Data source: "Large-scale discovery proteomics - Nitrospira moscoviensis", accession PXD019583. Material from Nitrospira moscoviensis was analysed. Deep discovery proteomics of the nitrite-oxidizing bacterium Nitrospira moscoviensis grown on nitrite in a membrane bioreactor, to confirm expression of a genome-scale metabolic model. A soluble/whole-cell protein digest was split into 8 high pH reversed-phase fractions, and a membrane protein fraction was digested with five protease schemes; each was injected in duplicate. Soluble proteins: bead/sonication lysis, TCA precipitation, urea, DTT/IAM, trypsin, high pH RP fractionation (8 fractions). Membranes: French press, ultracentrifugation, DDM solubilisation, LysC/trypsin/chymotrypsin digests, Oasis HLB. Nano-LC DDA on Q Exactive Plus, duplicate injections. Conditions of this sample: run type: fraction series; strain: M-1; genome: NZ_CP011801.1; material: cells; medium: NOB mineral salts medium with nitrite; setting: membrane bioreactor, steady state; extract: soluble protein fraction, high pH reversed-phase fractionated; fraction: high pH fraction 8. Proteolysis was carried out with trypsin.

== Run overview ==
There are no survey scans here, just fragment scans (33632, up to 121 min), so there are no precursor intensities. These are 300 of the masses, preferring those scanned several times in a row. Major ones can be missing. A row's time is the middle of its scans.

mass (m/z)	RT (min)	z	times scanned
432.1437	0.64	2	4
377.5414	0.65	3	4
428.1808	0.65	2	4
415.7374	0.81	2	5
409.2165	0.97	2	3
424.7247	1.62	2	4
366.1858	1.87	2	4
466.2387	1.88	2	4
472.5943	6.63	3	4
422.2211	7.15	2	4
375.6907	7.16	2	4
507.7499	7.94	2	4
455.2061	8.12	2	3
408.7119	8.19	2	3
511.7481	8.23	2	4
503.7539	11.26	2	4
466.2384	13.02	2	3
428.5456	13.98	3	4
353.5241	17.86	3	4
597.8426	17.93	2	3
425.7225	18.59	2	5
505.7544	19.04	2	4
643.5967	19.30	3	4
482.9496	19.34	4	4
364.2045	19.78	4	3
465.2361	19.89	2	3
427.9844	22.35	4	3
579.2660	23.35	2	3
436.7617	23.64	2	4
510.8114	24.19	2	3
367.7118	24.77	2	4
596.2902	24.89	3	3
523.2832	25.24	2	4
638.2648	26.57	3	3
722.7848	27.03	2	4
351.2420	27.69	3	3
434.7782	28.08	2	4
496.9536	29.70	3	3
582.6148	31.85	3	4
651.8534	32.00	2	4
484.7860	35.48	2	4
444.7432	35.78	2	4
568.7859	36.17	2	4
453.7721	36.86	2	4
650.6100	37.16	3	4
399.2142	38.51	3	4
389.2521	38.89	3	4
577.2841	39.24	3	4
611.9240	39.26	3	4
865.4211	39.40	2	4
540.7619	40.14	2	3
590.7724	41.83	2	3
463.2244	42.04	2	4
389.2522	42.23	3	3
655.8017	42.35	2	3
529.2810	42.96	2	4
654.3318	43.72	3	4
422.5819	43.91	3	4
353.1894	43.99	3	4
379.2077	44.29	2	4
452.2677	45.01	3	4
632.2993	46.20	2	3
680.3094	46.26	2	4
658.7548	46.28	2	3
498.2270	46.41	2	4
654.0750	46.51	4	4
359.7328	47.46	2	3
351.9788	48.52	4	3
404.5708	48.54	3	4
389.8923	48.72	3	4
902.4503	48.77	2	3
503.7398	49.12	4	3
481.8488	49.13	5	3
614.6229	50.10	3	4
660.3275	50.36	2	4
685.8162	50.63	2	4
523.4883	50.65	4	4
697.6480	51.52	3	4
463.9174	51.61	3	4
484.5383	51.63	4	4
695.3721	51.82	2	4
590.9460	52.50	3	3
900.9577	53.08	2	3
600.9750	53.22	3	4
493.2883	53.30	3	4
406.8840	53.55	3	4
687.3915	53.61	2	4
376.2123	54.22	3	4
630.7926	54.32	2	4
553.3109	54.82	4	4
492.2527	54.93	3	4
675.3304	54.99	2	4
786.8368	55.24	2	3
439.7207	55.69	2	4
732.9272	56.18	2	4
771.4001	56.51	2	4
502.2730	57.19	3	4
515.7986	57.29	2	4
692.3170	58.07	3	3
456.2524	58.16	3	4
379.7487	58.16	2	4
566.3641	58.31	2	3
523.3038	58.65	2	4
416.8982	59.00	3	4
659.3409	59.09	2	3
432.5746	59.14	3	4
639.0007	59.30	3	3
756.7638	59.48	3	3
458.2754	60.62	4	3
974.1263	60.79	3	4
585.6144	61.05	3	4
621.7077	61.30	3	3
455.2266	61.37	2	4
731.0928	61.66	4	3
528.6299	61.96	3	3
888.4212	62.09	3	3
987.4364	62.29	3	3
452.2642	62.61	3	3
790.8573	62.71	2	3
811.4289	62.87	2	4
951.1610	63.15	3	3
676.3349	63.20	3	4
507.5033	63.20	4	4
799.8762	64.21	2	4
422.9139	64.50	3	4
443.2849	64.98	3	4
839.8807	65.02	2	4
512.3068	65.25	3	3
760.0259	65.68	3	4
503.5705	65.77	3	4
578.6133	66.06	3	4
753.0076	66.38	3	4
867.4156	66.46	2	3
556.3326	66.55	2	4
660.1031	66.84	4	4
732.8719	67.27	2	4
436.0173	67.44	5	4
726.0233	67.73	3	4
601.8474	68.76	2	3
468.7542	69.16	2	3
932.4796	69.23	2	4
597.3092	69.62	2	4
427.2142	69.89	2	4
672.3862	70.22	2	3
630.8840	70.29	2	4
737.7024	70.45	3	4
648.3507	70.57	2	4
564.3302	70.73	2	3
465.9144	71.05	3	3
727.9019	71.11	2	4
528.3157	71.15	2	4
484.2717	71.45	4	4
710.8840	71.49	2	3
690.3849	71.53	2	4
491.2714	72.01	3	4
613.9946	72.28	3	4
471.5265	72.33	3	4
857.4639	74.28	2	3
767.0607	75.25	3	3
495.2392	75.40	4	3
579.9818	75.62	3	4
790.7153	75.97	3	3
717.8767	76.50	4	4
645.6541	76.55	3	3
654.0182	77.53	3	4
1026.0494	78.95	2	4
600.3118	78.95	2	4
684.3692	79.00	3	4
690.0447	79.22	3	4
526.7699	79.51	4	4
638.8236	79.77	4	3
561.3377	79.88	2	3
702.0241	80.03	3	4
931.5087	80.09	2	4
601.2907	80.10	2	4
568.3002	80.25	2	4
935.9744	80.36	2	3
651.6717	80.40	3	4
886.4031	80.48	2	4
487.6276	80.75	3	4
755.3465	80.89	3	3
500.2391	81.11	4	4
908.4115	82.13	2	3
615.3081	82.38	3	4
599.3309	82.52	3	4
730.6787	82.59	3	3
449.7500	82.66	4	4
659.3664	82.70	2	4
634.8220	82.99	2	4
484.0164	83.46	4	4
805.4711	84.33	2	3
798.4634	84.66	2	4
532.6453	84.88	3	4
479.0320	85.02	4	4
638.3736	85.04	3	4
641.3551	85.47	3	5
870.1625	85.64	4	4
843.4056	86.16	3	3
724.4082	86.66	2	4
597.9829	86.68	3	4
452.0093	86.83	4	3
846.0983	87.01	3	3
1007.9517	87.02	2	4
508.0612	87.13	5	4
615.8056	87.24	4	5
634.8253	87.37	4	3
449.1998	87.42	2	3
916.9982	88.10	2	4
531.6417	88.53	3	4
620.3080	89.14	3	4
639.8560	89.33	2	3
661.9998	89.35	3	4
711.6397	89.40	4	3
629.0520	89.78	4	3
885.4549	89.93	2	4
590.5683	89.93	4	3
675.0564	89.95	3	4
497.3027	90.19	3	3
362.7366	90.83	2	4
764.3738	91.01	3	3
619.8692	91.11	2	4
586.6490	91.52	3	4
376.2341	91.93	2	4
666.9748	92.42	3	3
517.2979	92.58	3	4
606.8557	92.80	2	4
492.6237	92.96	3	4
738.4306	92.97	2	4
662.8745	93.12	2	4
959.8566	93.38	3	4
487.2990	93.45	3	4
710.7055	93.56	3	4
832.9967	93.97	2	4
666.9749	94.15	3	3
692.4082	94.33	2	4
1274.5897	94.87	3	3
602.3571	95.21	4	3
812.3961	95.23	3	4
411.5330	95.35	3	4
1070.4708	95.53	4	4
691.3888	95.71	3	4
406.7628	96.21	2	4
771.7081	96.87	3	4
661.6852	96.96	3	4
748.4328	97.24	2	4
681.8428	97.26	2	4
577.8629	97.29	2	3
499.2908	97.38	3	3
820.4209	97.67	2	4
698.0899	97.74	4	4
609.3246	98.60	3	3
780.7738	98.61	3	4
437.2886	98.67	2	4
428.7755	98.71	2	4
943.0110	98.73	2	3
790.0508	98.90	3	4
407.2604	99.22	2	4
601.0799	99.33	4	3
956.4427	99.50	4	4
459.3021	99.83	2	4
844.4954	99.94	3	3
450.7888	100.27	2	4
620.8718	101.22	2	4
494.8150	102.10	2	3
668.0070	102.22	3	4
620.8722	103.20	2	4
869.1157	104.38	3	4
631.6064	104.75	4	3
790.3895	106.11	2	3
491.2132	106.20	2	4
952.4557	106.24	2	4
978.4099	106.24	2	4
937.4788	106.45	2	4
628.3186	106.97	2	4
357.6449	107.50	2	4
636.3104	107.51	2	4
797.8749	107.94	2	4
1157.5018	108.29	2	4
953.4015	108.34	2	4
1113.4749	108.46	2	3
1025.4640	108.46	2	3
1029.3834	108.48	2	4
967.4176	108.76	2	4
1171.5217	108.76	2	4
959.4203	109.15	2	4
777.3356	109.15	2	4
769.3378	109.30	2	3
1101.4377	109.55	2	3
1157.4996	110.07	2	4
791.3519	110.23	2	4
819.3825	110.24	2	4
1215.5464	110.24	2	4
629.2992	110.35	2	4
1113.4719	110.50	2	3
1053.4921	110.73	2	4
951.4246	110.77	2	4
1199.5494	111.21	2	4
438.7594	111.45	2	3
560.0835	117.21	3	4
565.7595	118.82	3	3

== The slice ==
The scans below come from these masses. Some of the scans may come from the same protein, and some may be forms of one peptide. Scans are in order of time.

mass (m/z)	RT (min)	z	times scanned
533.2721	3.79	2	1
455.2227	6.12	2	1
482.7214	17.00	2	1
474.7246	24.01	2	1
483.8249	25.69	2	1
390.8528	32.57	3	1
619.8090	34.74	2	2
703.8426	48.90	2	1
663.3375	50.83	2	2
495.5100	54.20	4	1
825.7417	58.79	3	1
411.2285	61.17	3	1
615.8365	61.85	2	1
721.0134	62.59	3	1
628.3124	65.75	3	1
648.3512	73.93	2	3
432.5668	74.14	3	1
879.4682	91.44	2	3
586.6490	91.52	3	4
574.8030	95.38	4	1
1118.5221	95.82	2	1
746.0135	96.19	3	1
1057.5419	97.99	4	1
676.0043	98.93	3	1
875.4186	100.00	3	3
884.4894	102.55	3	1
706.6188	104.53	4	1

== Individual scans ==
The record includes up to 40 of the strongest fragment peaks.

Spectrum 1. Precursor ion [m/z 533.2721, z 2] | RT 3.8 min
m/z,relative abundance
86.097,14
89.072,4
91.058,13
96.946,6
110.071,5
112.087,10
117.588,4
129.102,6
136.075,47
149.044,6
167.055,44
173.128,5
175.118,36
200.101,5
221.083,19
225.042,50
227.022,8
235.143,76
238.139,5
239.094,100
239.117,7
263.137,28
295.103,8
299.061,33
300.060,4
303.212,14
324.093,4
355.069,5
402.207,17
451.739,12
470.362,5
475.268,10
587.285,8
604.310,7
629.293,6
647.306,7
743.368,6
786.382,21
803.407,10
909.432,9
Possible peptides:
1) YVAQESGRR (0.99)
From: Uncharacterized protein (NITMOv2_1725, A0A0K2GB22)
Fragment assignments:
- y1, 175.118
- y4, 475.268
- y4^2, 238.139
- y5, 604.310
- y7, 803.407
- y7^2, 402.207
- y8^2, 451.739
- b2, 263.137
- y5-NH3, 587.285
- y7-NH3, 786.382
- a2, 235.143
- int(AQ), 200.101
- Imm-R-NH3, 112.087
- Imm-Y, 136.075

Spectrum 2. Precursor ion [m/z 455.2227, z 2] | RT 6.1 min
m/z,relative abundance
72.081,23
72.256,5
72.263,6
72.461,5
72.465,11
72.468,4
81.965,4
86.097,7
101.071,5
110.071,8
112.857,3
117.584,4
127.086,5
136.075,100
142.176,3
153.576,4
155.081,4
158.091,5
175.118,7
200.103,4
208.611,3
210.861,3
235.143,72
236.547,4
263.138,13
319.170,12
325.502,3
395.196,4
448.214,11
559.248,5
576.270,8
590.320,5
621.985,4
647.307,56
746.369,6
Compared with scan 1, the neutral mass is about 156.10 Da lighter. The peaks in common include scan 1's b2 and y1. Shifted by that mass: that scan's y4 to 319.170 (y3 here), y5 to 448.214 (y4 here), y7 to 647.307 (y6 here).
Possible peptides:
1) YVAQESGR (0.99)
From: Uncharacterized protein (NITMOv2_1725, A0A0K2GB22)
Fragment assignments:
- y1, 175.118
- y3, 319.170
- y4, 448.214
- y5, 576.270
- y6, 647.307
- y7, 746.369
- b2, 263.138
- y1-NH3, 158.091
- y5-NH3, 559.248
- a2, 235.143
- int(AQ), 200.103
- Imm-V, 72.081
- Imm-Q, 101.071
- Imm-Y, 136.075

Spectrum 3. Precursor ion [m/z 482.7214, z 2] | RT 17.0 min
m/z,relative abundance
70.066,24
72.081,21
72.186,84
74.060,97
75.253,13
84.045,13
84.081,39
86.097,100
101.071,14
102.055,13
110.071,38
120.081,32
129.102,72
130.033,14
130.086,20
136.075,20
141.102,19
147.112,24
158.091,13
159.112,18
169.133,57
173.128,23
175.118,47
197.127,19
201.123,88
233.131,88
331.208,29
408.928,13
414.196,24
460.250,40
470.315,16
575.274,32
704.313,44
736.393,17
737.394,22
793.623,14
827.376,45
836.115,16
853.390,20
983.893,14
Possible peptides:
1) M[Oxidation]LEDEGVR (0.99)
From: Pyruvate:ferredoxin oxidoreductase alpha subunit (porA, A0A0K2G8Q9)
Fragment assignments:
- y1, 175.118
- y3, 331.208
- y4, 460.250
- y5, 575.274
- y6, 704.313
- y1-NH3, 158.091
- b2-CH4SO, 197.127
- a2, 233.131
- Imm-V, 72.081
- Imm-E-H2O, 84.045
- Imm-L/I, 86.097
- Imm-E, 102.055

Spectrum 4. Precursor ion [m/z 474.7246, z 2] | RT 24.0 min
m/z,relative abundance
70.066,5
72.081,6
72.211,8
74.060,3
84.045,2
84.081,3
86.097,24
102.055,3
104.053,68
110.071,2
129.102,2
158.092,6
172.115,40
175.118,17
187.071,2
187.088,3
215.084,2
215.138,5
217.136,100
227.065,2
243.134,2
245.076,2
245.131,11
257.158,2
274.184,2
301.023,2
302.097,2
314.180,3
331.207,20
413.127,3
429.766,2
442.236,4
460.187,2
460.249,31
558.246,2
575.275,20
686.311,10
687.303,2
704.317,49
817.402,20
Relative to scan 3, this peptide measures about 15.99 Da lighter. Shared peaks include that scan's y1, y3, y4, y5 and y6.
Possible peptides:
1) MLEDEGVR (0.99)
From: Pyruvate:ferredoxin oxidoreductase alpha subunit (porA, A0A0K2G8Q9)
Fragment assignments:
- y1, 175.118
- y2, 274.184
- y3, 331.207
- y4, 460.249
- y5, 575.275
- y6, 704.317
- y7, 817.402
- b2, 245.131
- y1-NH3, 158.092
- y2-NH3, 257.158
- y3-NH3, 314.180
- y4-H2O, 442.236
- y5-NH3, 558.246
- y6-H2O, 686.311
- a2, 217.136
- int(EG), 187.071
- int(LE-CO), 215.138
- int(ED-H2O), 227.065
- int(LE), 243.134
- int(ED), 245.076
- int(DEG), 302.097
- Imm-V, 72.081
- Imm-E-H2O, 84.045
- Imm-L/I, 86.097
- Imm-E, 102.055
- Imm-M, 104.053

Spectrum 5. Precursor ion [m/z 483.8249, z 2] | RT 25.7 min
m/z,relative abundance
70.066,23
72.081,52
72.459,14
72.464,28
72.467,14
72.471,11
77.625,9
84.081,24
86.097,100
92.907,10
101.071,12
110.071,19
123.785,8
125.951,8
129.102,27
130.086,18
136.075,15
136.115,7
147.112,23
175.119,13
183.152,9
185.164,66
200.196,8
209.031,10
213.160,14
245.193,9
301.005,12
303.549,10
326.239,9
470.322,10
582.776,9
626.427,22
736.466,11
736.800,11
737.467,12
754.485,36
Possible peptides:
1) LVQLRPIK (0.90)
From: Uncharacterized protein (NITMOv2_1725, A0A0K2GB22)
Fragment assignments:
- y1, 147.112
- y5, 626.427
- y6, 754.485
- b2, 213.160
- y1-H2O, 129.102
- y1-NH3, 130.086
- y6-NH3, 737.467
- a2, 185.164
- Imm-P, 70.066
- Imm-V, 72.081
- Imm-K-NH3, 84.081
- Imm-L/I, 86.097
- Imm-Q, 101.071

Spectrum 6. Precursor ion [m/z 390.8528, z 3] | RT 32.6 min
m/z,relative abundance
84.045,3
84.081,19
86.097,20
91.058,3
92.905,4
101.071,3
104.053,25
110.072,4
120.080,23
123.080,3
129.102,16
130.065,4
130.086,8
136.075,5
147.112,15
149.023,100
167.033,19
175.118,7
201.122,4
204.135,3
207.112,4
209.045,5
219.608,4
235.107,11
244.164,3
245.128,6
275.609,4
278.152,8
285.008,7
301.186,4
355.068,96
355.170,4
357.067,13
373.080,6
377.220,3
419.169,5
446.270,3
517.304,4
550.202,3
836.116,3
Possible peptides:
1) M[Oxidation]MRDPFVMK (0.50)
2) MM[Oxidation]RDPFVMK (0.45)
From: Pyruvate:ferredoxin oxidoreductase alpha subunit (porA, A0A0K2G8Q9)
Fragment assignments (best match):
- y1, 147.112
- y2, 278.152
- y3, 377.220
- b4, 550.202
- b4^2, 275.609
- y1-H2O, 129.102
- y1-NH3, 130.086
- Imm-K-NH3, 84.081
- Imm-M, 104.053
- Imm-F, 120.080

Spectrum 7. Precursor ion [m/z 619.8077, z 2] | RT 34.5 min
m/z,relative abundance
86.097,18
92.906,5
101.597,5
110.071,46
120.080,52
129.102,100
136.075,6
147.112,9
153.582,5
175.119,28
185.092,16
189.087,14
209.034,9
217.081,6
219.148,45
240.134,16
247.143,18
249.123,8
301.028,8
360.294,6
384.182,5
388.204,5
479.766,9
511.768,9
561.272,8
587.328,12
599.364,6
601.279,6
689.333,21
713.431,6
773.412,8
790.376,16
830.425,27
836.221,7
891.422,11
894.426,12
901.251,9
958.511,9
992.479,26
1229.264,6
Possible peptides:
1) VFTTTAGPGTMR (0.90)
From: Pyruvate:ferredoxin oxidoreductase alpha subunit (porA, A0A0K2G8Q9)
Fragment assignments:
- y1, 175.119
- y5, 561.272
- y7, 689.333
- y8, 790.376
- y9, 891.422
- y10, 992.479
- b2, 247.143
- y6-NH3, 601.279
- a2, 219.148
- Imm-F, 120.080

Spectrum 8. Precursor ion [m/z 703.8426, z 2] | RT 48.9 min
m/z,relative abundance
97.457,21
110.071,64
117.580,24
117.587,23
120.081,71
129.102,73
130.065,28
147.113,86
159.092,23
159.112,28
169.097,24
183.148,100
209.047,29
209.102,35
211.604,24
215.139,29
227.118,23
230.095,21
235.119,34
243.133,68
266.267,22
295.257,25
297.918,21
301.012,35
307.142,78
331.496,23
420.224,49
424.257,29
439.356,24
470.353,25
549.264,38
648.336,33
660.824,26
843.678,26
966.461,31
Possible peptides:
1) VSTNDELVELC[Carbamidomethyl]K (0.90)
From: Uncharacterized protein (NITMOv2_1725, A0A0K2GB22)
Fragment assignments:
- y1, 147.113
- y2, 307.142
- y3, 420.224
- y4, 549.264
- y5, 648.336
- y1-H2O, 129.102
- b2-H2O, 169.097
- a2, 159.112

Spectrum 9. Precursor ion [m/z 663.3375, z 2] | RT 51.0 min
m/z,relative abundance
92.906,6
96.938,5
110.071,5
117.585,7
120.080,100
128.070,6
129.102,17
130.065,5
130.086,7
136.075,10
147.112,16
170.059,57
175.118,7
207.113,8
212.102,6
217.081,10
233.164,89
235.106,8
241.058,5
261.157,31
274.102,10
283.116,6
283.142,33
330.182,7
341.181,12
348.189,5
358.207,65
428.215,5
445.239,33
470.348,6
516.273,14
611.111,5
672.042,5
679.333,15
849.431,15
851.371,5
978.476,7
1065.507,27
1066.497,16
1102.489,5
Possible peptides:
1) LFSEGLYASPNK (0.99)
From: Uncharacterized protein (NITMOv2_1725, A0A0K2GB22)
Fragment assignments:
- y1, 147.112
- y3, 358.207
- y4, 445.239
- y5, 516.273
- y6, 679.333
- y8, 849.431
- y9, 978.476
- b2, 261.157
- b3, 348.189
- b10, 1065.507
- y1-H2O, 129.102
- y1-NH3, 130.086
- y3-NH3, 341.181
- y4-NH3, 428.215
- b3-H2O, 330.182
- a2, 233.164
- int(FS-CO), 207.113
- int(PN), 212.102
- int(SE), 217.081
- int(FS), 235.106
- int(SEG), 274.102
- Imm-F, 120.080
- Imm-Y, 136.075

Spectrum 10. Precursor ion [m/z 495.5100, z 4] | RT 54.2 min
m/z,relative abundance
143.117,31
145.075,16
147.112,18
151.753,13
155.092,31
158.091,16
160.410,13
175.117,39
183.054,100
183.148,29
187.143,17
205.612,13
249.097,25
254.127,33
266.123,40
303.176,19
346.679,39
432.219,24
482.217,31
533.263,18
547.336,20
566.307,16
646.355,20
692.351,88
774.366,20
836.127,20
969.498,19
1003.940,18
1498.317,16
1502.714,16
Possible peptides:
1) HQPPFTSRPWVLTEAGR (0.90)
From: Pressure-regulated protein (NITMOv2_1000, A0A0K2GA32)
Fragment assignments:
- y1, 175.117
- y3, 303.176
- y4, 432.219
- y5, 533.263
- y6, 646.355
- b2, 266.123
- y1-NH3, 158.091
- b2-NH3, 249.097

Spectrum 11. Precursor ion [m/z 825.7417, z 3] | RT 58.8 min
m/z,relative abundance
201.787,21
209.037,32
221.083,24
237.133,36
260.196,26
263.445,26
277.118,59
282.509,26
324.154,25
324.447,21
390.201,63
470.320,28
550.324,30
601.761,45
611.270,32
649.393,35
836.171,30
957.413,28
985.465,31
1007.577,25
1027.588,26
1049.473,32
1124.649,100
Possible peptides:
1) VHAGPHVC[Carbamidomethyl]GGMTM[Oxidation]PPEIIVSEIK (0.35)
2) VHAGPHVC[Carbamidomethyl]GGM[Oxidation]TMPPEIIVSEIK (0.25)
From: Pyruvate:ferredoxin oxidoreductase alpha subunit (porA, A0A0K2G8Q9), if the peptide is right
Fragment assignments (best match):
- y2, 260.196
- y9, 1027.588
- y10, 1124.649
- b2, 237.133
- int(PPE), 324.154
- int(PPEII), 550.324
- int(PPEIIV), 649.393

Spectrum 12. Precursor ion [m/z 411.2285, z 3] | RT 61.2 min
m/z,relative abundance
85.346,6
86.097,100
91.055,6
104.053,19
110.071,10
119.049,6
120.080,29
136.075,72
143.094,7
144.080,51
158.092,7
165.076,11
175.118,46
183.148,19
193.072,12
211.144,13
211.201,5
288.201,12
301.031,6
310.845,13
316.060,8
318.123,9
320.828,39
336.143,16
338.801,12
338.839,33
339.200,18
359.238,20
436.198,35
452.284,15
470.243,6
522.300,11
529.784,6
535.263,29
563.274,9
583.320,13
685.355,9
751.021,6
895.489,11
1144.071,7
Possible peptides:
1) LPIQMIVTC[Carbamidomethyl]R as its M+1 isotope (0.99)
From: Pyruvate:ferredoxin oxidoreductase alpha subunit (porA, A0A0K2G8Q9)
Fragment assignments:
- y1, 175.118
- y3, 436.198
- y4, 535.263
- b2, 211.144
- b4, 452.284
- b5, 583.320
- y1-NH3, 158.092
- y2-NH3, 318.123
- a2, 183.148
- int(PIQ), 339.200
- int(PIQM), 470.243
- Imm-L/I, 86.097
- Imm-M, 104.053

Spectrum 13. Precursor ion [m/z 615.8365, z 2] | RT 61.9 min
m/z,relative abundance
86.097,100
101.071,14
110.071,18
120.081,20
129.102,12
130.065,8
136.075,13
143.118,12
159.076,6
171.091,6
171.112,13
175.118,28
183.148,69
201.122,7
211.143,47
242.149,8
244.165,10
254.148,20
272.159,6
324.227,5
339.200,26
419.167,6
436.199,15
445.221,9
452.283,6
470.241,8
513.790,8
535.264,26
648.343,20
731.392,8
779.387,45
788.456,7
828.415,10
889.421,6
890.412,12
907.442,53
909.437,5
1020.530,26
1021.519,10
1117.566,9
Possible peptides:
1) LPIQMIVTC[Carbamidomethyl]R (0.99)
From: Pyruvate:ferredoxin oxidoreductase alpha subunit (porA, A0A0K2G8Q9)
Fragment assignments:
- y1, 175.118
- y3, 436.199
- y4, 535.264
- y5, 648.343
- y6, 779.387
- y7, 907.442
- y8, 1020.530
- y9, 1117.566
- b2, 211.143
- b3, 324.227
- b4, 452.283
- y3-NH3, 419.167
- y7-H2O, 889.421
- y7-NH3, 890.412
- y7-H2O^2, 445.221
- a2, 183.148
- int(VT), 201.122
- int(IQ), 242.149
- int(PIQ), 339.200
- int(PIQM), 470.241
- Imm-L/I, 86.097
- Imm-Q, 101.071

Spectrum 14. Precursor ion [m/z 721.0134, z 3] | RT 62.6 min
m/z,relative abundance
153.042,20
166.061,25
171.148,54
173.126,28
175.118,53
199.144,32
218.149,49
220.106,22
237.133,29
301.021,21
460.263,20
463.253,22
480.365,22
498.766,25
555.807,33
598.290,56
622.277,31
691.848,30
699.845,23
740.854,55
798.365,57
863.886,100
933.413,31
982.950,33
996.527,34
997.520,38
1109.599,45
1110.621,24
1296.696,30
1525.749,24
Possible peptides:
1) VVVHMDGLDEYLQSDRER (0.90)
From: Uncharacterized protein (NITMOv2_1725, A0A0K2GB22)
Fragment assignments:
- y1, 175.118
- y3, 460.263
- y9^2, 598.290
- y12^2, 740.854
- y13^2, 798.365
- y14^2, 863.886
- b2, 199.144
- a2, 171.148
- int(VH), 237.133

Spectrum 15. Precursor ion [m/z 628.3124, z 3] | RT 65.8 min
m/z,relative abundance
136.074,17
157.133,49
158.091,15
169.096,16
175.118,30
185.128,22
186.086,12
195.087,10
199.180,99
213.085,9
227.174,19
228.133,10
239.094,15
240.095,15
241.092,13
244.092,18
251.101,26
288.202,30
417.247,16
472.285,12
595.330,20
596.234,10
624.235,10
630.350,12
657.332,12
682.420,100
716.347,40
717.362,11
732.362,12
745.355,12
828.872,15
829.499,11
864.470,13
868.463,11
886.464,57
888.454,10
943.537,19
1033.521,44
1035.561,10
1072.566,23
Possible peptides:
1) LINAEDGHFGISPDELR (0.90)
From: Uncharacterized protein (NITMOv2_1725, A0A0K2GB22)
Fragment assignments:
- y1, 175.118
- y2, 288.202
- y3, 417.247
- y6, 716.347
- y8, 886.464
- y9, 1033.521
- y15^2, 828.872
- b2, 227.174
- y1-NH3, 158.091
- y8-H2O, 868.463
- a2, 199.180
- int(NA), 186.086
- int(GH), 195.087
- int(PD), 213.085
- int(IN), 228.133
Another precursor seems to contribute: AIENFPISPLR, 2+, precursor 628.85. Ions: b2 185.128, y4 472.285, y6 682.420, y8 943.537, y9 1072.566

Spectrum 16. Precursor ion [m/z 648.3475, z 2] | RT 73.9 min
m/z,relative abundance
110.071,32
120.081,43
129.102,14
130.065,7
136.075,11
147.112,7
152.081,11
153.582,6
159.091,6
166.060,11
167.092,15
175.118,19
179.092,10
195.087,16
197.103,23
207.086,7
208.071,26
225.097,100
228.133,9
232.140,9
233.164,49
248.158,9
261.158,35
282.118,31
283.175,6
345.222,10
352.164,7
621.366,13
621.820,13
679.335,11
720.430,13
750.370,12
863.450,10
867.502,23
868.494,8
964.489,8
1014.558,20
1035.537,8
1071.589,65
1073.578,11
Possible peptides:
1) SHGFFVYILGR (0.99)
From: Uncharacterized protein (NITMOv2_1725, A0A0K2GB22)
Fragment assignments:
- y1, 175.118
- y2, 232.140
- y3, 345.222
- y5, 621.366
- y6, 720.430
- y7, 867.502
- y8, 1014.558
- y9, 1071.589
- b2, 225.097
- b3, 282.118
- b2-H2O, 207.086
- a2, 197.103
- int(HG-CO), 167.092
- int(HG), 195.087
- int(GFF), 352.164
- Imm-H, 110.071
- Imm-F, 120.081
- Imm-Y, 136.075
Another precursor seems to contribute: LFATLAGSWTTK, 2+, precursor 648.35. Ions: y1 147.112, y2 248.158, b2 261.158, y6 679.335, y7 750.370, y8 863.450, y10 1035.537

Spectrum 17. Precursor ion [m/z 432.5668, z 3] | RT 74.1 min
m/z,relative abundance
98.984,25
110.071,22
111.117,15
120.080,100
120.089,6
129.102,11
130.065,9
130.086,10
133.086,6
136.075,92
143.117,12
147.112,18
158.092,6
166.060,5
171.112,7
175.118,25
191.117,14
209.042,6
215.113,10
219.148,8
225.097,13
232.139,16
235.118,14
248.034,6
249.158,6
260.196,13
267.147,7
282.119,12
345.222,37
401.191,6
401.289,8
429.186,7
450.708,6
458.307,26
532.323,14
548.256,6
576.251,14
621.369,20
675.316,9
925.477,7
Same neutral mass as scan 16, in a different charge state and at about the same time. Shared peaks include scan 16's b2, b3, y1, y2, y3 and y5.
Possible peptides:
1) SHGFFVYILGR (0.99)
From: Uncharacterized protein (NITMOv2_1725, A0A0K2GB22)
Fragment assignments:
- y1, 175.118
- y2, 232.139
- y3, 345.222
- y4, 458.307
- y5, 621.369
- b2, 225.097
- b3, 282.119
- b4, 429.186
- b5, 576.251
- b6, 675.316
- y1-NH3, 158.092
- y2-NH3, 215.113
- a4, 401.191
- a5, 548.256
- int(LG-CO), 143.117
- int(LG), 171.112
- Imm-H, 110.071
- Imm-F, 120.080
- Imm-Y, 136.075

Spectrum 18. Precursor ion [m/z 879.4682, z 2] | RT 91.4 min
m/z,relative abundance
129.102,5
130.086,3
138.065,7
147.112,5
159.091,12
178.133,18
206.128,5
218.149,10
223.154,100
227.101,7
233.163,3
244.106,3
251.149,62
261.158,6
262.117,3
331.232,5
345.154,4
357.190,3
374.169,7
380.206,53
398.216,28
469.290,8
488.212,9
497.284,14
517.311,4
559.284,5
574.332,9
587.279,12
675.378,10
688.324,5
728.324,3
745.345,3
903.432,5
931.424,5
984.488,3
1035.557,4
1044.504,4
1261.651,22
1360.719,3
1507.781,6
Possible peptides:
1) HIFVPEFNVTGWLAK (0.99)
From: Pyruvate:ferredoxin oxidoreductase alpha subunit (porA, A0A0K2G8Q9)
Fragment assignments:
- y1, 147.112
- y2, 218.149
- y3, 331.232
- y4, 517.311
- y5, 574.332
- y6, 675.378
- y9, 1035.557
- y11, 1261.651
- y12, 1360.719
- y13, 1507.781
- b2, 251.149
- b3, 398.216
- b4, 497.284
- b8, 984.488
- y1-H2O, 129.102
- y1-NH3, 130.086
- b3-H2O, 380.206
- a2, 223.154
- a4, 469.290
- int(PE), 227.101
- int(IF-CO), 233.163
- int(GW), 244.106
- int(IF), 261.158
- int(FN), 262.117
- int(TGW), 345.154
- int(GWL), 357.190
- int(PEF), 374.169
- int(PEFN), 488.212
- int(PEFNV), 587.279
- int(PEFNVT), 688.324
- Imm-W, 159.091

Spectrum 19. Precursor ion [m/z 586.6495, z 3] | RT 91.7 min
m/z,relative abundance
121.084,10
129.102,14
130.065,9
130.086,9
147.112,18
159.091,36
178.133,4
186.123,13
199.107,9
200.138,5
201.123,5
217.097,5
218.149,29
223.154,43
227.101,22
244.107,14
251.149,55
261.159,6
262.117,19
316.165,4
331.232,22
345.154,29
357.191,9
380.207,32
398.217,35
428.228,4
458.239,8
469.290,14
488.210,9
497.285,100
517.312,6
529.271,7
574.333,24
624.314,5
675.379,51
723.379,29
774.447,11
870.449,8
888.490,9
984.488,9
Same neutral mass as scan 18, at another charge and at about the same time. Recurring here: that scan's b4, b8, y1, y2, y3, y4, y5 and y6.
Possible peptides:
1) HIFVPEFNVTGWLAK (0.99)
From: Pyruvate:ferredoxin oxidoreductase alpha subunit (porA, A0A0K2G8Q9)
Fragment assignments:
- y1, 147.112
- y2, 218.149
- y3, 331.232
- y4, 517.312
- y5, 574.333
- y6, 675.379
- y7, 774.447
- y8, 888.490
- b2, 251.149
- b3, 398.217
- b4, 497.285
- b6, 723.379
- b7, 870.449
- b8, 984.488
- y1-H2O, 129.102
- y1-NH3, 130.086
- y2-H2O, 200.138
- y2-NH3, 201.123
- b3-H2O, 380.207
- a2, 223.154
- a4, 469.290
- int(PE-CO), 199.107
- int(PE), 227.101
- int(GW), 244.107
- int(IF), 261.159
- int(FN), 262.117
- int(TGW), 345.154
- int(GWL), 357.191
- int(GWLA), 428.228
- int(TGWL), 458.239
- int(PEFN), 488.210
- Imm-W, 159.091

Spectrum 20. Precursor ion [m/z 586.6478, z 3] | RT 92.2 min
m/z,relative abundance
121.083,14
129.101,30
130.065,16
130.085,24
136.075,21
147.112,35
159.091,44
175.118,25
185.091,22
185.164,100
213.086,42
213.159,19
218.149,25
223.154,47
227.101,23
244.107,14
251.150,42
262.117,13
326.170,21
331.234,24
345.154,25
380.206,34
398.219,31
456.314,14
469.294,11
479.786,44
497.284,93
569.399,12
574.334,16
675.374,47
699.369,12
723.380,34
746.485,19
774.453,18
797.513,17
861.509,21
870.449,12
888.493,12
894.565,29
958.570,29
The same neutral mass as scan 18, at another charge. Shared peaks include that scan's b2, b3, b4, y1, y2, y3, y5 and y6.
Possible peptides:
1) HIFVPEFNVTGWLAK (0.99)
From: Pyruvate:ferredoxin oxidoreductase alpha subunit (porA, A0A0K2G8Q9)
Fragment assignments:
- y1, 147.112
- y2, 218.149
- y3, 331.234
- y5, 574.334
- y6, 675.374
- y7, 774.453
- y8, 888.493
- b2, 251.150
- b3, 398.219
- b4, 497.284
- b6, 723.380
- b7, 870.449
- y1-H2O, 129.101
- y1-NH3, 130.085
- b3-H2O, 380.206
- a2, 223.154
- a4, 469.294
- int(PE), 227.101
- int(GW), 244.107
- int(FN), 262.117
- int(VPE), 326.170
- int(TGW), 345.154
- Imm-W, 159.091

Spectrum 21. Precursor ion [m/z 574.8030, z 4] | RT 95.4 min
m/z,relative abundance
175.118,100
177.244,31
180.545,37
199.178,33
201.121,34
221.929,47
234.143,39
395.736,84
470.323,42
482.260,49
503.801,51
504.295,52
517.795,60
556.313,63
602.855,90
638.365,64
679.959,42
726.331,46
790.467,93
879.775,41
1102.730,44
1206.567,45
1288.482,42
Possible peptides:
1) LRVNGLHPFIGAFFDEFTSK as its M+1 isotope (0.90)
From: Uncharacterized protein (NITMOv2_1725, A0A0K2GB22)
Fragment assignments:
- y2, 234.143
- y4, 482.260
- y6, 726.331
- b7, 790.467
- b7^2, 395.736
- b9^2, 517.795
- b11^2, 602.855
- b12^2, 638.365

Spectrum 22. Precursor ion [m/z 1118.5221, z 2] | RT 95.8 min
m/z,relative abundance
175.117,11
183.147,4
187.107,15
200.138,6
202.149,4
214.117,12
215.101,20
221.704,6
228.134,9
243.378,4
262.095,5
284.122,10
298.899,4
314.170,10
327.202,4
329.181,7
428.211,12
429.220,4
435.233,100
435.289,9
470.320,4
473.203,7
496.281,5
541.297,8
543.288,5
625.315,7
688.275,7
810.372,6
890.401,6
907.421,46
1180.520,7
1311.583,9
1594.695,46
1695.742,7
Possible peptides:
1) DVVNLTPADMC[Carbamidomethyl]LPPYDPYR (0.99)
From: Pyruvate:ferredoxin oxidoreductase alpha subunit (porA, A0A0K2G8Q9)
Fragment assignments:
- y1, 175.117
- y3, 435.233
- y6, 810.372
- y7, 907.421
- y10, 1311.583
- y13, 1594.695
- y14, 1695.742
- b2, 215.101
- b3, 314.170
- b4, 428.211
- b5, 541.297
- y7-NH3, 890.401
- b6-NH3, 625.315
- a2, 187.107
- int(NL-CO), 200.138
- int(VN), 214.117
- int(NL), 228.134
- int(PAD), 284.122
- int(VNL), 327.202
- int(NLT), 329.181
- int(PPYD), 473.203
- int(PADMC[Carbamidomethyl]L), 688.275

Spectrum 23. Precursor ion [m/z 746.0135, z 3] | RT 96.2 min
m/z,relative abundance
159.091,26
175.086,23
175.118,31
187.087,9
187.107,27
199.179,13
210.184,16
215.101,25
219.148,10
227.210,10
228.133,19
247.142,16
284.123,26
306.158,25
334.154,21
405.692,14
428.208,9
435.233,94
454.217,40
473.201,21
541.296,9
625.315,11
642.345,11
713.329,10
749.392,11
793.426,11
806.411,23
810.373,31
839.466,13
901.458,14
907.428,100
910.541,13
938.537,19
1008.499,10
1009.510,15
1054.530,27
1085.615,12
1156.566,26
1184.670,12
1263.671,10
Same neutral mass as scan 22, at another charge and at about the same time. Recurring here: that scan's b2, b4, b5, y1, y3, y6 and y7.
Possible peptides:
1) DVVNLTPADMC[Carbamidomethyl]LPPYDPYR (0.99)
From: Pyruvate:ferredoxin oxidoreductase alpha subunit (porA, A0A0K2G8Q9)
Fragment assignments:
- y1, 175.118
- y3, 435.233
- y5, 713.329
- y6, 810.373
- y6^2, 405.692
- y7, 907.428
- y7^2, 454.217
- b2, 215.101
- b4, 428.208
- b5, 541.296
- b6, 642.345
- b6-NH3, 625.315
- a2, 187.107
- int(NL), 228.133
- int(PAD), 284.123
- int(PPYD), 473.201
Another precursor seems to contribute: SRLPLSGQVFVFTGGLEAFGR, 3+, precursor 746.74. Ions: y7 749.392, y8 806.411, b8 839.466, b9 938.537, y10 1054.530, b11 1184.670

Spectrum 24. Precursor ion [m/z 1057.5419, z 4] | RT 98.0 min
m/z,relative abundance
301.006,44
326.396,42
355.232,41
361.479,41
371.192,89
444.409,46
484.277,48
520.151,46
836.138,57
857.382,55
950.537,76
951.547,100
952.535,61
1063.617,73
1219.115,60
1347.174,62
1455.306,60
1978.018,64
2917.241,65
Possible peptides: not identified

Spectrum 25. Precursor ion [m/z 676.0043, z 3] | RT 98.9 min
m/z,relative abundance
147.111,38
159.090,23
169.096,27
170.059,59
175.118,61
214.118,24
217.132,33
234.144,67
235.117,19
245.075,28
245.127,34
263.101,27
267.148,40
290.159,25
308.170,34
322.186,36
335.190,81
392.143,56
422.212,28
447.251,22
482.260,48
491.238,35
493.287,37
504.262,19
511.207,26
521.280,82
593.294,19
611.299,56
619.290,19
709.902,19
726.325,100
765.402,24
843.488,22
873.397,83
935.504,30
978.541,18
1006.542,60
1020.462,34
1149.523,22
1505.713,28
Possible peptides:
1) VNGLHPFIGAFFDEFTSK (0.99)
From: Uncharacterized protein (NITMOv2_1725, A0A0K2GB22)
Fragment assignments:
- y1, 147.111
- y2, 234.144
- y3, 335.190
- y4, 482.260
- y5, 611.299
- y6, 726.325
- y7, 873.397
- y8, 1020.462
- y13, 1505.713
- b2, 214.118
- b5, 521.280
- b7, 765.402
- b9, 935.504
- b10, 1006.542
- y5-H2O, 593.294
- a5, 493.287
- a10, 978.541
- int(PF-CO), 217.132
- int(HP), 235.117
- int(DE), 245.075
- int(PF), 245.127
- int(FD), 263.101
- int(GLH), 308.170
- int(FDE), 392.143
- int(NGLH), 422.212

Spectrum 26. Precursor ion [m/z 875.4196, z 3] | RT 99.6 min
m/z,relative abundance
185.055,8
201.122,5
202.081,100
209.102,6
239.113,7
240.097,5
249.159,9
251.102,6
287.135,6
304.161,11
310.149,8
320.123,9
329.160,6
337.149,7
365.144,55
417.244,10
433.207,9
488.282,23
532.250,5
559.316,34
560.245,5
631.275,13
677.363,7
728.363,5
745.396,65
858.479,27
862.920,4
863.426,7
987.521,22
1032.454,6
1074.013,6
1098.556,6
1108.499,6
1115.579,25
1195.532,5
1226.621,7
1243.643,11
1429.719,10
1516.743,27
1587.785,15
Possible peptides:
1) SNYISYATHASWQQEIWAAIER (0.99)
From: Pyruvate:ferredoxin oxidoreductase alpha subunit (porA, A0A0K2G8Q9)
Fragment assignments:
- y2, 304.161
- y3, 417.244
- y4, 488.282
- y5, 559.316
- y6, 745.396
- y7, 858.479
- y8, 987.521
- y9, 1115.579
- y10, 1243.643
- y11, 1429.719
- y12, 1516.743
- y13, 1587.785
- y14^2, 862.920
- y18^2, 1074.013
- b2, 202.081
- b3, 365.144
- b10, 1108.499
- b11, 1195.532
- y2-NH3, 287.135
- y6-NH3, 728.363
- y9-NH3, 1098.556
- y10-NH3, 1226.621
- b2-NH3, 185.055
- a3, 337.149
- int(IS), 201.122
- int(HA), 209.102
- int(TH), 239.113
- int(SY), 251.102
- int(ATH), 310.149
- int(WAA), 329.160
- y14^2 13C, 863.426

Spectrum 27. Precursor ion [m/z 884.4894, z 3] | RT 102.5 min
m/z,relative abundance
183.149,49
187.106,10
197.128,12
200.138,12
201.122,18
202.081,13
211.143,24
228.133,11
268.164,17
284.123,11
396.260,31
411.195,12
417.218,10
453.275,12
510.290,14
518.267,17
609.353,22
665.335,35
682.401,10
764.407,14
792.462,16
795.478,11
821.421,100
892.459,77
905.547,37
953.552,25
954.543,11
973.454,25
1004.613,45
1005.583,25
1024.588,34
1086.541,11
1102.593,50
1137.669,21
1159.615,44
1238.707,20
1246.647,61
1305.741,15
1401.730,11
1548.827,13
Possible peptides:
1) KPGIPDLALVVSDVSGPIAGVFTQNR as its M+1 isotope (0.99)
From: Arginine biosynthesis bifunctional protein ArgJ (argJ, A0A0K2GBD1)
Fragment assignments:
- y3, 417.218
- y4, 518.267
- y5, 665.335
- y6, 764.407
- y7, 821.421
- y8, 892.459
- y10, 1102.593
- y11, 1159.615
- y12, 1246.647
- b4, 396.260
- b8, 792.462
- b9, 905.547
- b9^2, 453.275
- b10, 1004.613
- b13, 1305.741
- int(IP-CO), 183.149
- int(VS), 187.106
- int(IP), 211.143
- int(AGV), 228.133
- int(PGI), 268.164
- int(PDLAL), 510.290

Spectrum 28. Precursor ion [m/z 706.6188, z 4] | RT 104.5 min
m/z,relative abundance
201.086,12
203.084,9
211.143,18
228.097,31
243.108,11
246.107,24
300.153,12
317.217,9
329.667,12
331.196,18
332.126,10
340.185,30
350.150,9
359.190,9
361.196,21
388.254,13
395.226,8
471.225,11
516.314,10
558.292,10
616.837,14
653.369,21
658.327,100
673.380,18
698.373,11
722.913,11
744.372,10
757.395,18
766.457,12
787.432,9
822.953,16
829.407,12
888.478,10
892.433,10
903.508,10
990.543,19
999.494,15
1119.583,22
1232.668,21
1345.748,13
Possible peptides:
1) TSGLPLEMFAMAEVLLESHLHQAGLK as its M+1 isotope (0.99)
From: Uncharacterized protein (NITMOv2_1725, A0A0K2GB22)
Fragment assignments:
- y3, 317.217
- y4, 388.254
- y5, 516.314
- y6, 653.369
- y7, 766.457
- y8, 903.508
- y9, 990.543
- y10, 1119.583
- y11, 1232.668
- y11^2, 616.837
- y12, 1345.748
- y12^2, 673.380
- y13^2, 722.913
- y14^2, 787.432
- y15^2, 822.953
- y16^2, 888.478
- b3, 246.107
- b4, 359.190
- b7, 698.373
- b8, 829.407
- b3-H2O, 228.097
- a4, 331.196
- int(AE), 201.086
- int(AM), 203.084
- int(LP), 211.143
- int(AEV), 300.153
- int(MAE), 332.126
- int(PLE), 340.185
- int(MFA), 350.150
- int(PLEM), 471.225

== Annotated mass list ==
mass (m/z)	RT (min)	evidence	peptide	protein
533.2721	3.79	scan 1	YVAQESGRR	Uncharacterized protein (A0A0K2GB22)
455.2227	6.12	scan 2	YVAQESGR	Uncharacterized protein (A0A0K2GB22)
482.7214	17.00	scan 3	M[Oxidation]LEDEGVR	porA
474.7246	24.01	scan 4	MLEDEGVR	porA
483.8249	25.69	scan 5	LVQLRPIK	Uncharacterized protein (A0A0K2GB22)
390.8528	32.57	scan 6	M[Oxidation]MRDPFVMK (site uncertain)	porA
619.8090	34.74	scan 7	VFTTTAGPGTMR	porA
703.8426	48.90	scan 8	VSTNDELVELC[Carbamidomethyl]K	Uncharacterized protein (A0A0K2GB22)
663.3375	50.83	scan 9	LFSEGLYASPNK	Uncharacterized protein (A0A0K2GB22)
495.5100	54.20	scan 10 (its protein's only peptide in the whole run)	HQPPFTSRPWVLTEAGR	Pressure-regulated protein (A0A0K2GA32) (rests on one peptide)
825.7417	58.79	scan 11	VHAGPHVC[Carbamidomethyl]GGMTM[Oxidation]PPEIIVSEIK (only a guess)	porA, if the peptide is right
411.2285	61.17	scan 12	LPIQMIVTC[Carbamidomethyl]R as its M+1 isotope	porA
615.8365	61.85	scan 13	LPIQMIVTC[Carbamidomethyl]R	porA
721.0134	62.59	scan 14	VVVHMDGLDEYLQSDRER	Uncharacterized protein (A0A0K2GB22)
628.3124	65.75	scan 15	LINAEDGHFGISPDELR	Uncharacterized protein (A0A0K2GB22)
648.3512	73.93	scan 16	SHGFFVYILGR	Uncharacterized protein (A0A0K2GB22)
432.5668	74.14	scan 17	SHGFFVYILGR	Uncharacterized protein (A0A0K2GB22)
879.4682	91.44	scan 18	HIFVPEFNVTGWLAK	porA
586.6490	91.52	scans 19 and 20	HIFVPEFNVTGWLAK	porA
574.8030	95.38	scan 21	LRVNGLHPFIGAFFDEFTSK as its M+1 isotope	Uncharacterized protein (A0A0K2GB22)
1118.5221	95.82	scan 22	DVVNLTPADMC[Carbamidomethyl]LPPYDPYR	porA
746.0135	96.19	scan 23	DVVNLTPADMC[Carbamidomethyl]LPPYDPYR	porA
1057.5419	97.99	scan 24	unknown	-
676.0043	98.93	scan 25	VNGLHPFIGAFFDEFTSK	Uncharacterized protein (A0A0K2GB22)
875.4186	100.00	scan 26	SNYISYATHASWQQEIWAAIER	porA
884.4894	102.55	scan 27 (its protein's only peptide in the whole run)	KPGIPDLALVVSDVSGPIAGVFTQNR as its M+1 isotope	argJ (rests on one peptide)
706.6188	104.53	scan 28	TSGLPLEMFAMAEVLLESHLHQAGLK as its M+1 isotope	Uncharacterized protein (A0A0K2GB22)

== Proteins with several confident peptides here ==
- Scans 1, 2, 5, 8, 9, 14, 15, 16, 17, 21, 25 and 28: 11 peptides of Uncharacterized protein (NITMOv2_1725, A0A0K2GB22). These scans cover residues 28-39, 321-348, 357-374, 499-544, 561-569, 717-724 and 798-809 of its 851 residues.
- Scans 3, 4, 6, 7, 12, 13, 18, 19, 20, 22, 23 and 26: 7 peptides of Pyruvate:ferredoxin oxidoreductase alpha subunit (porA, A0A0K2G8Q9). These scans cover residues 103-114, 127-136, 204-222, 237-267, 307-314 and 340-354 of its 403 residues. Scan 11 may belong here too.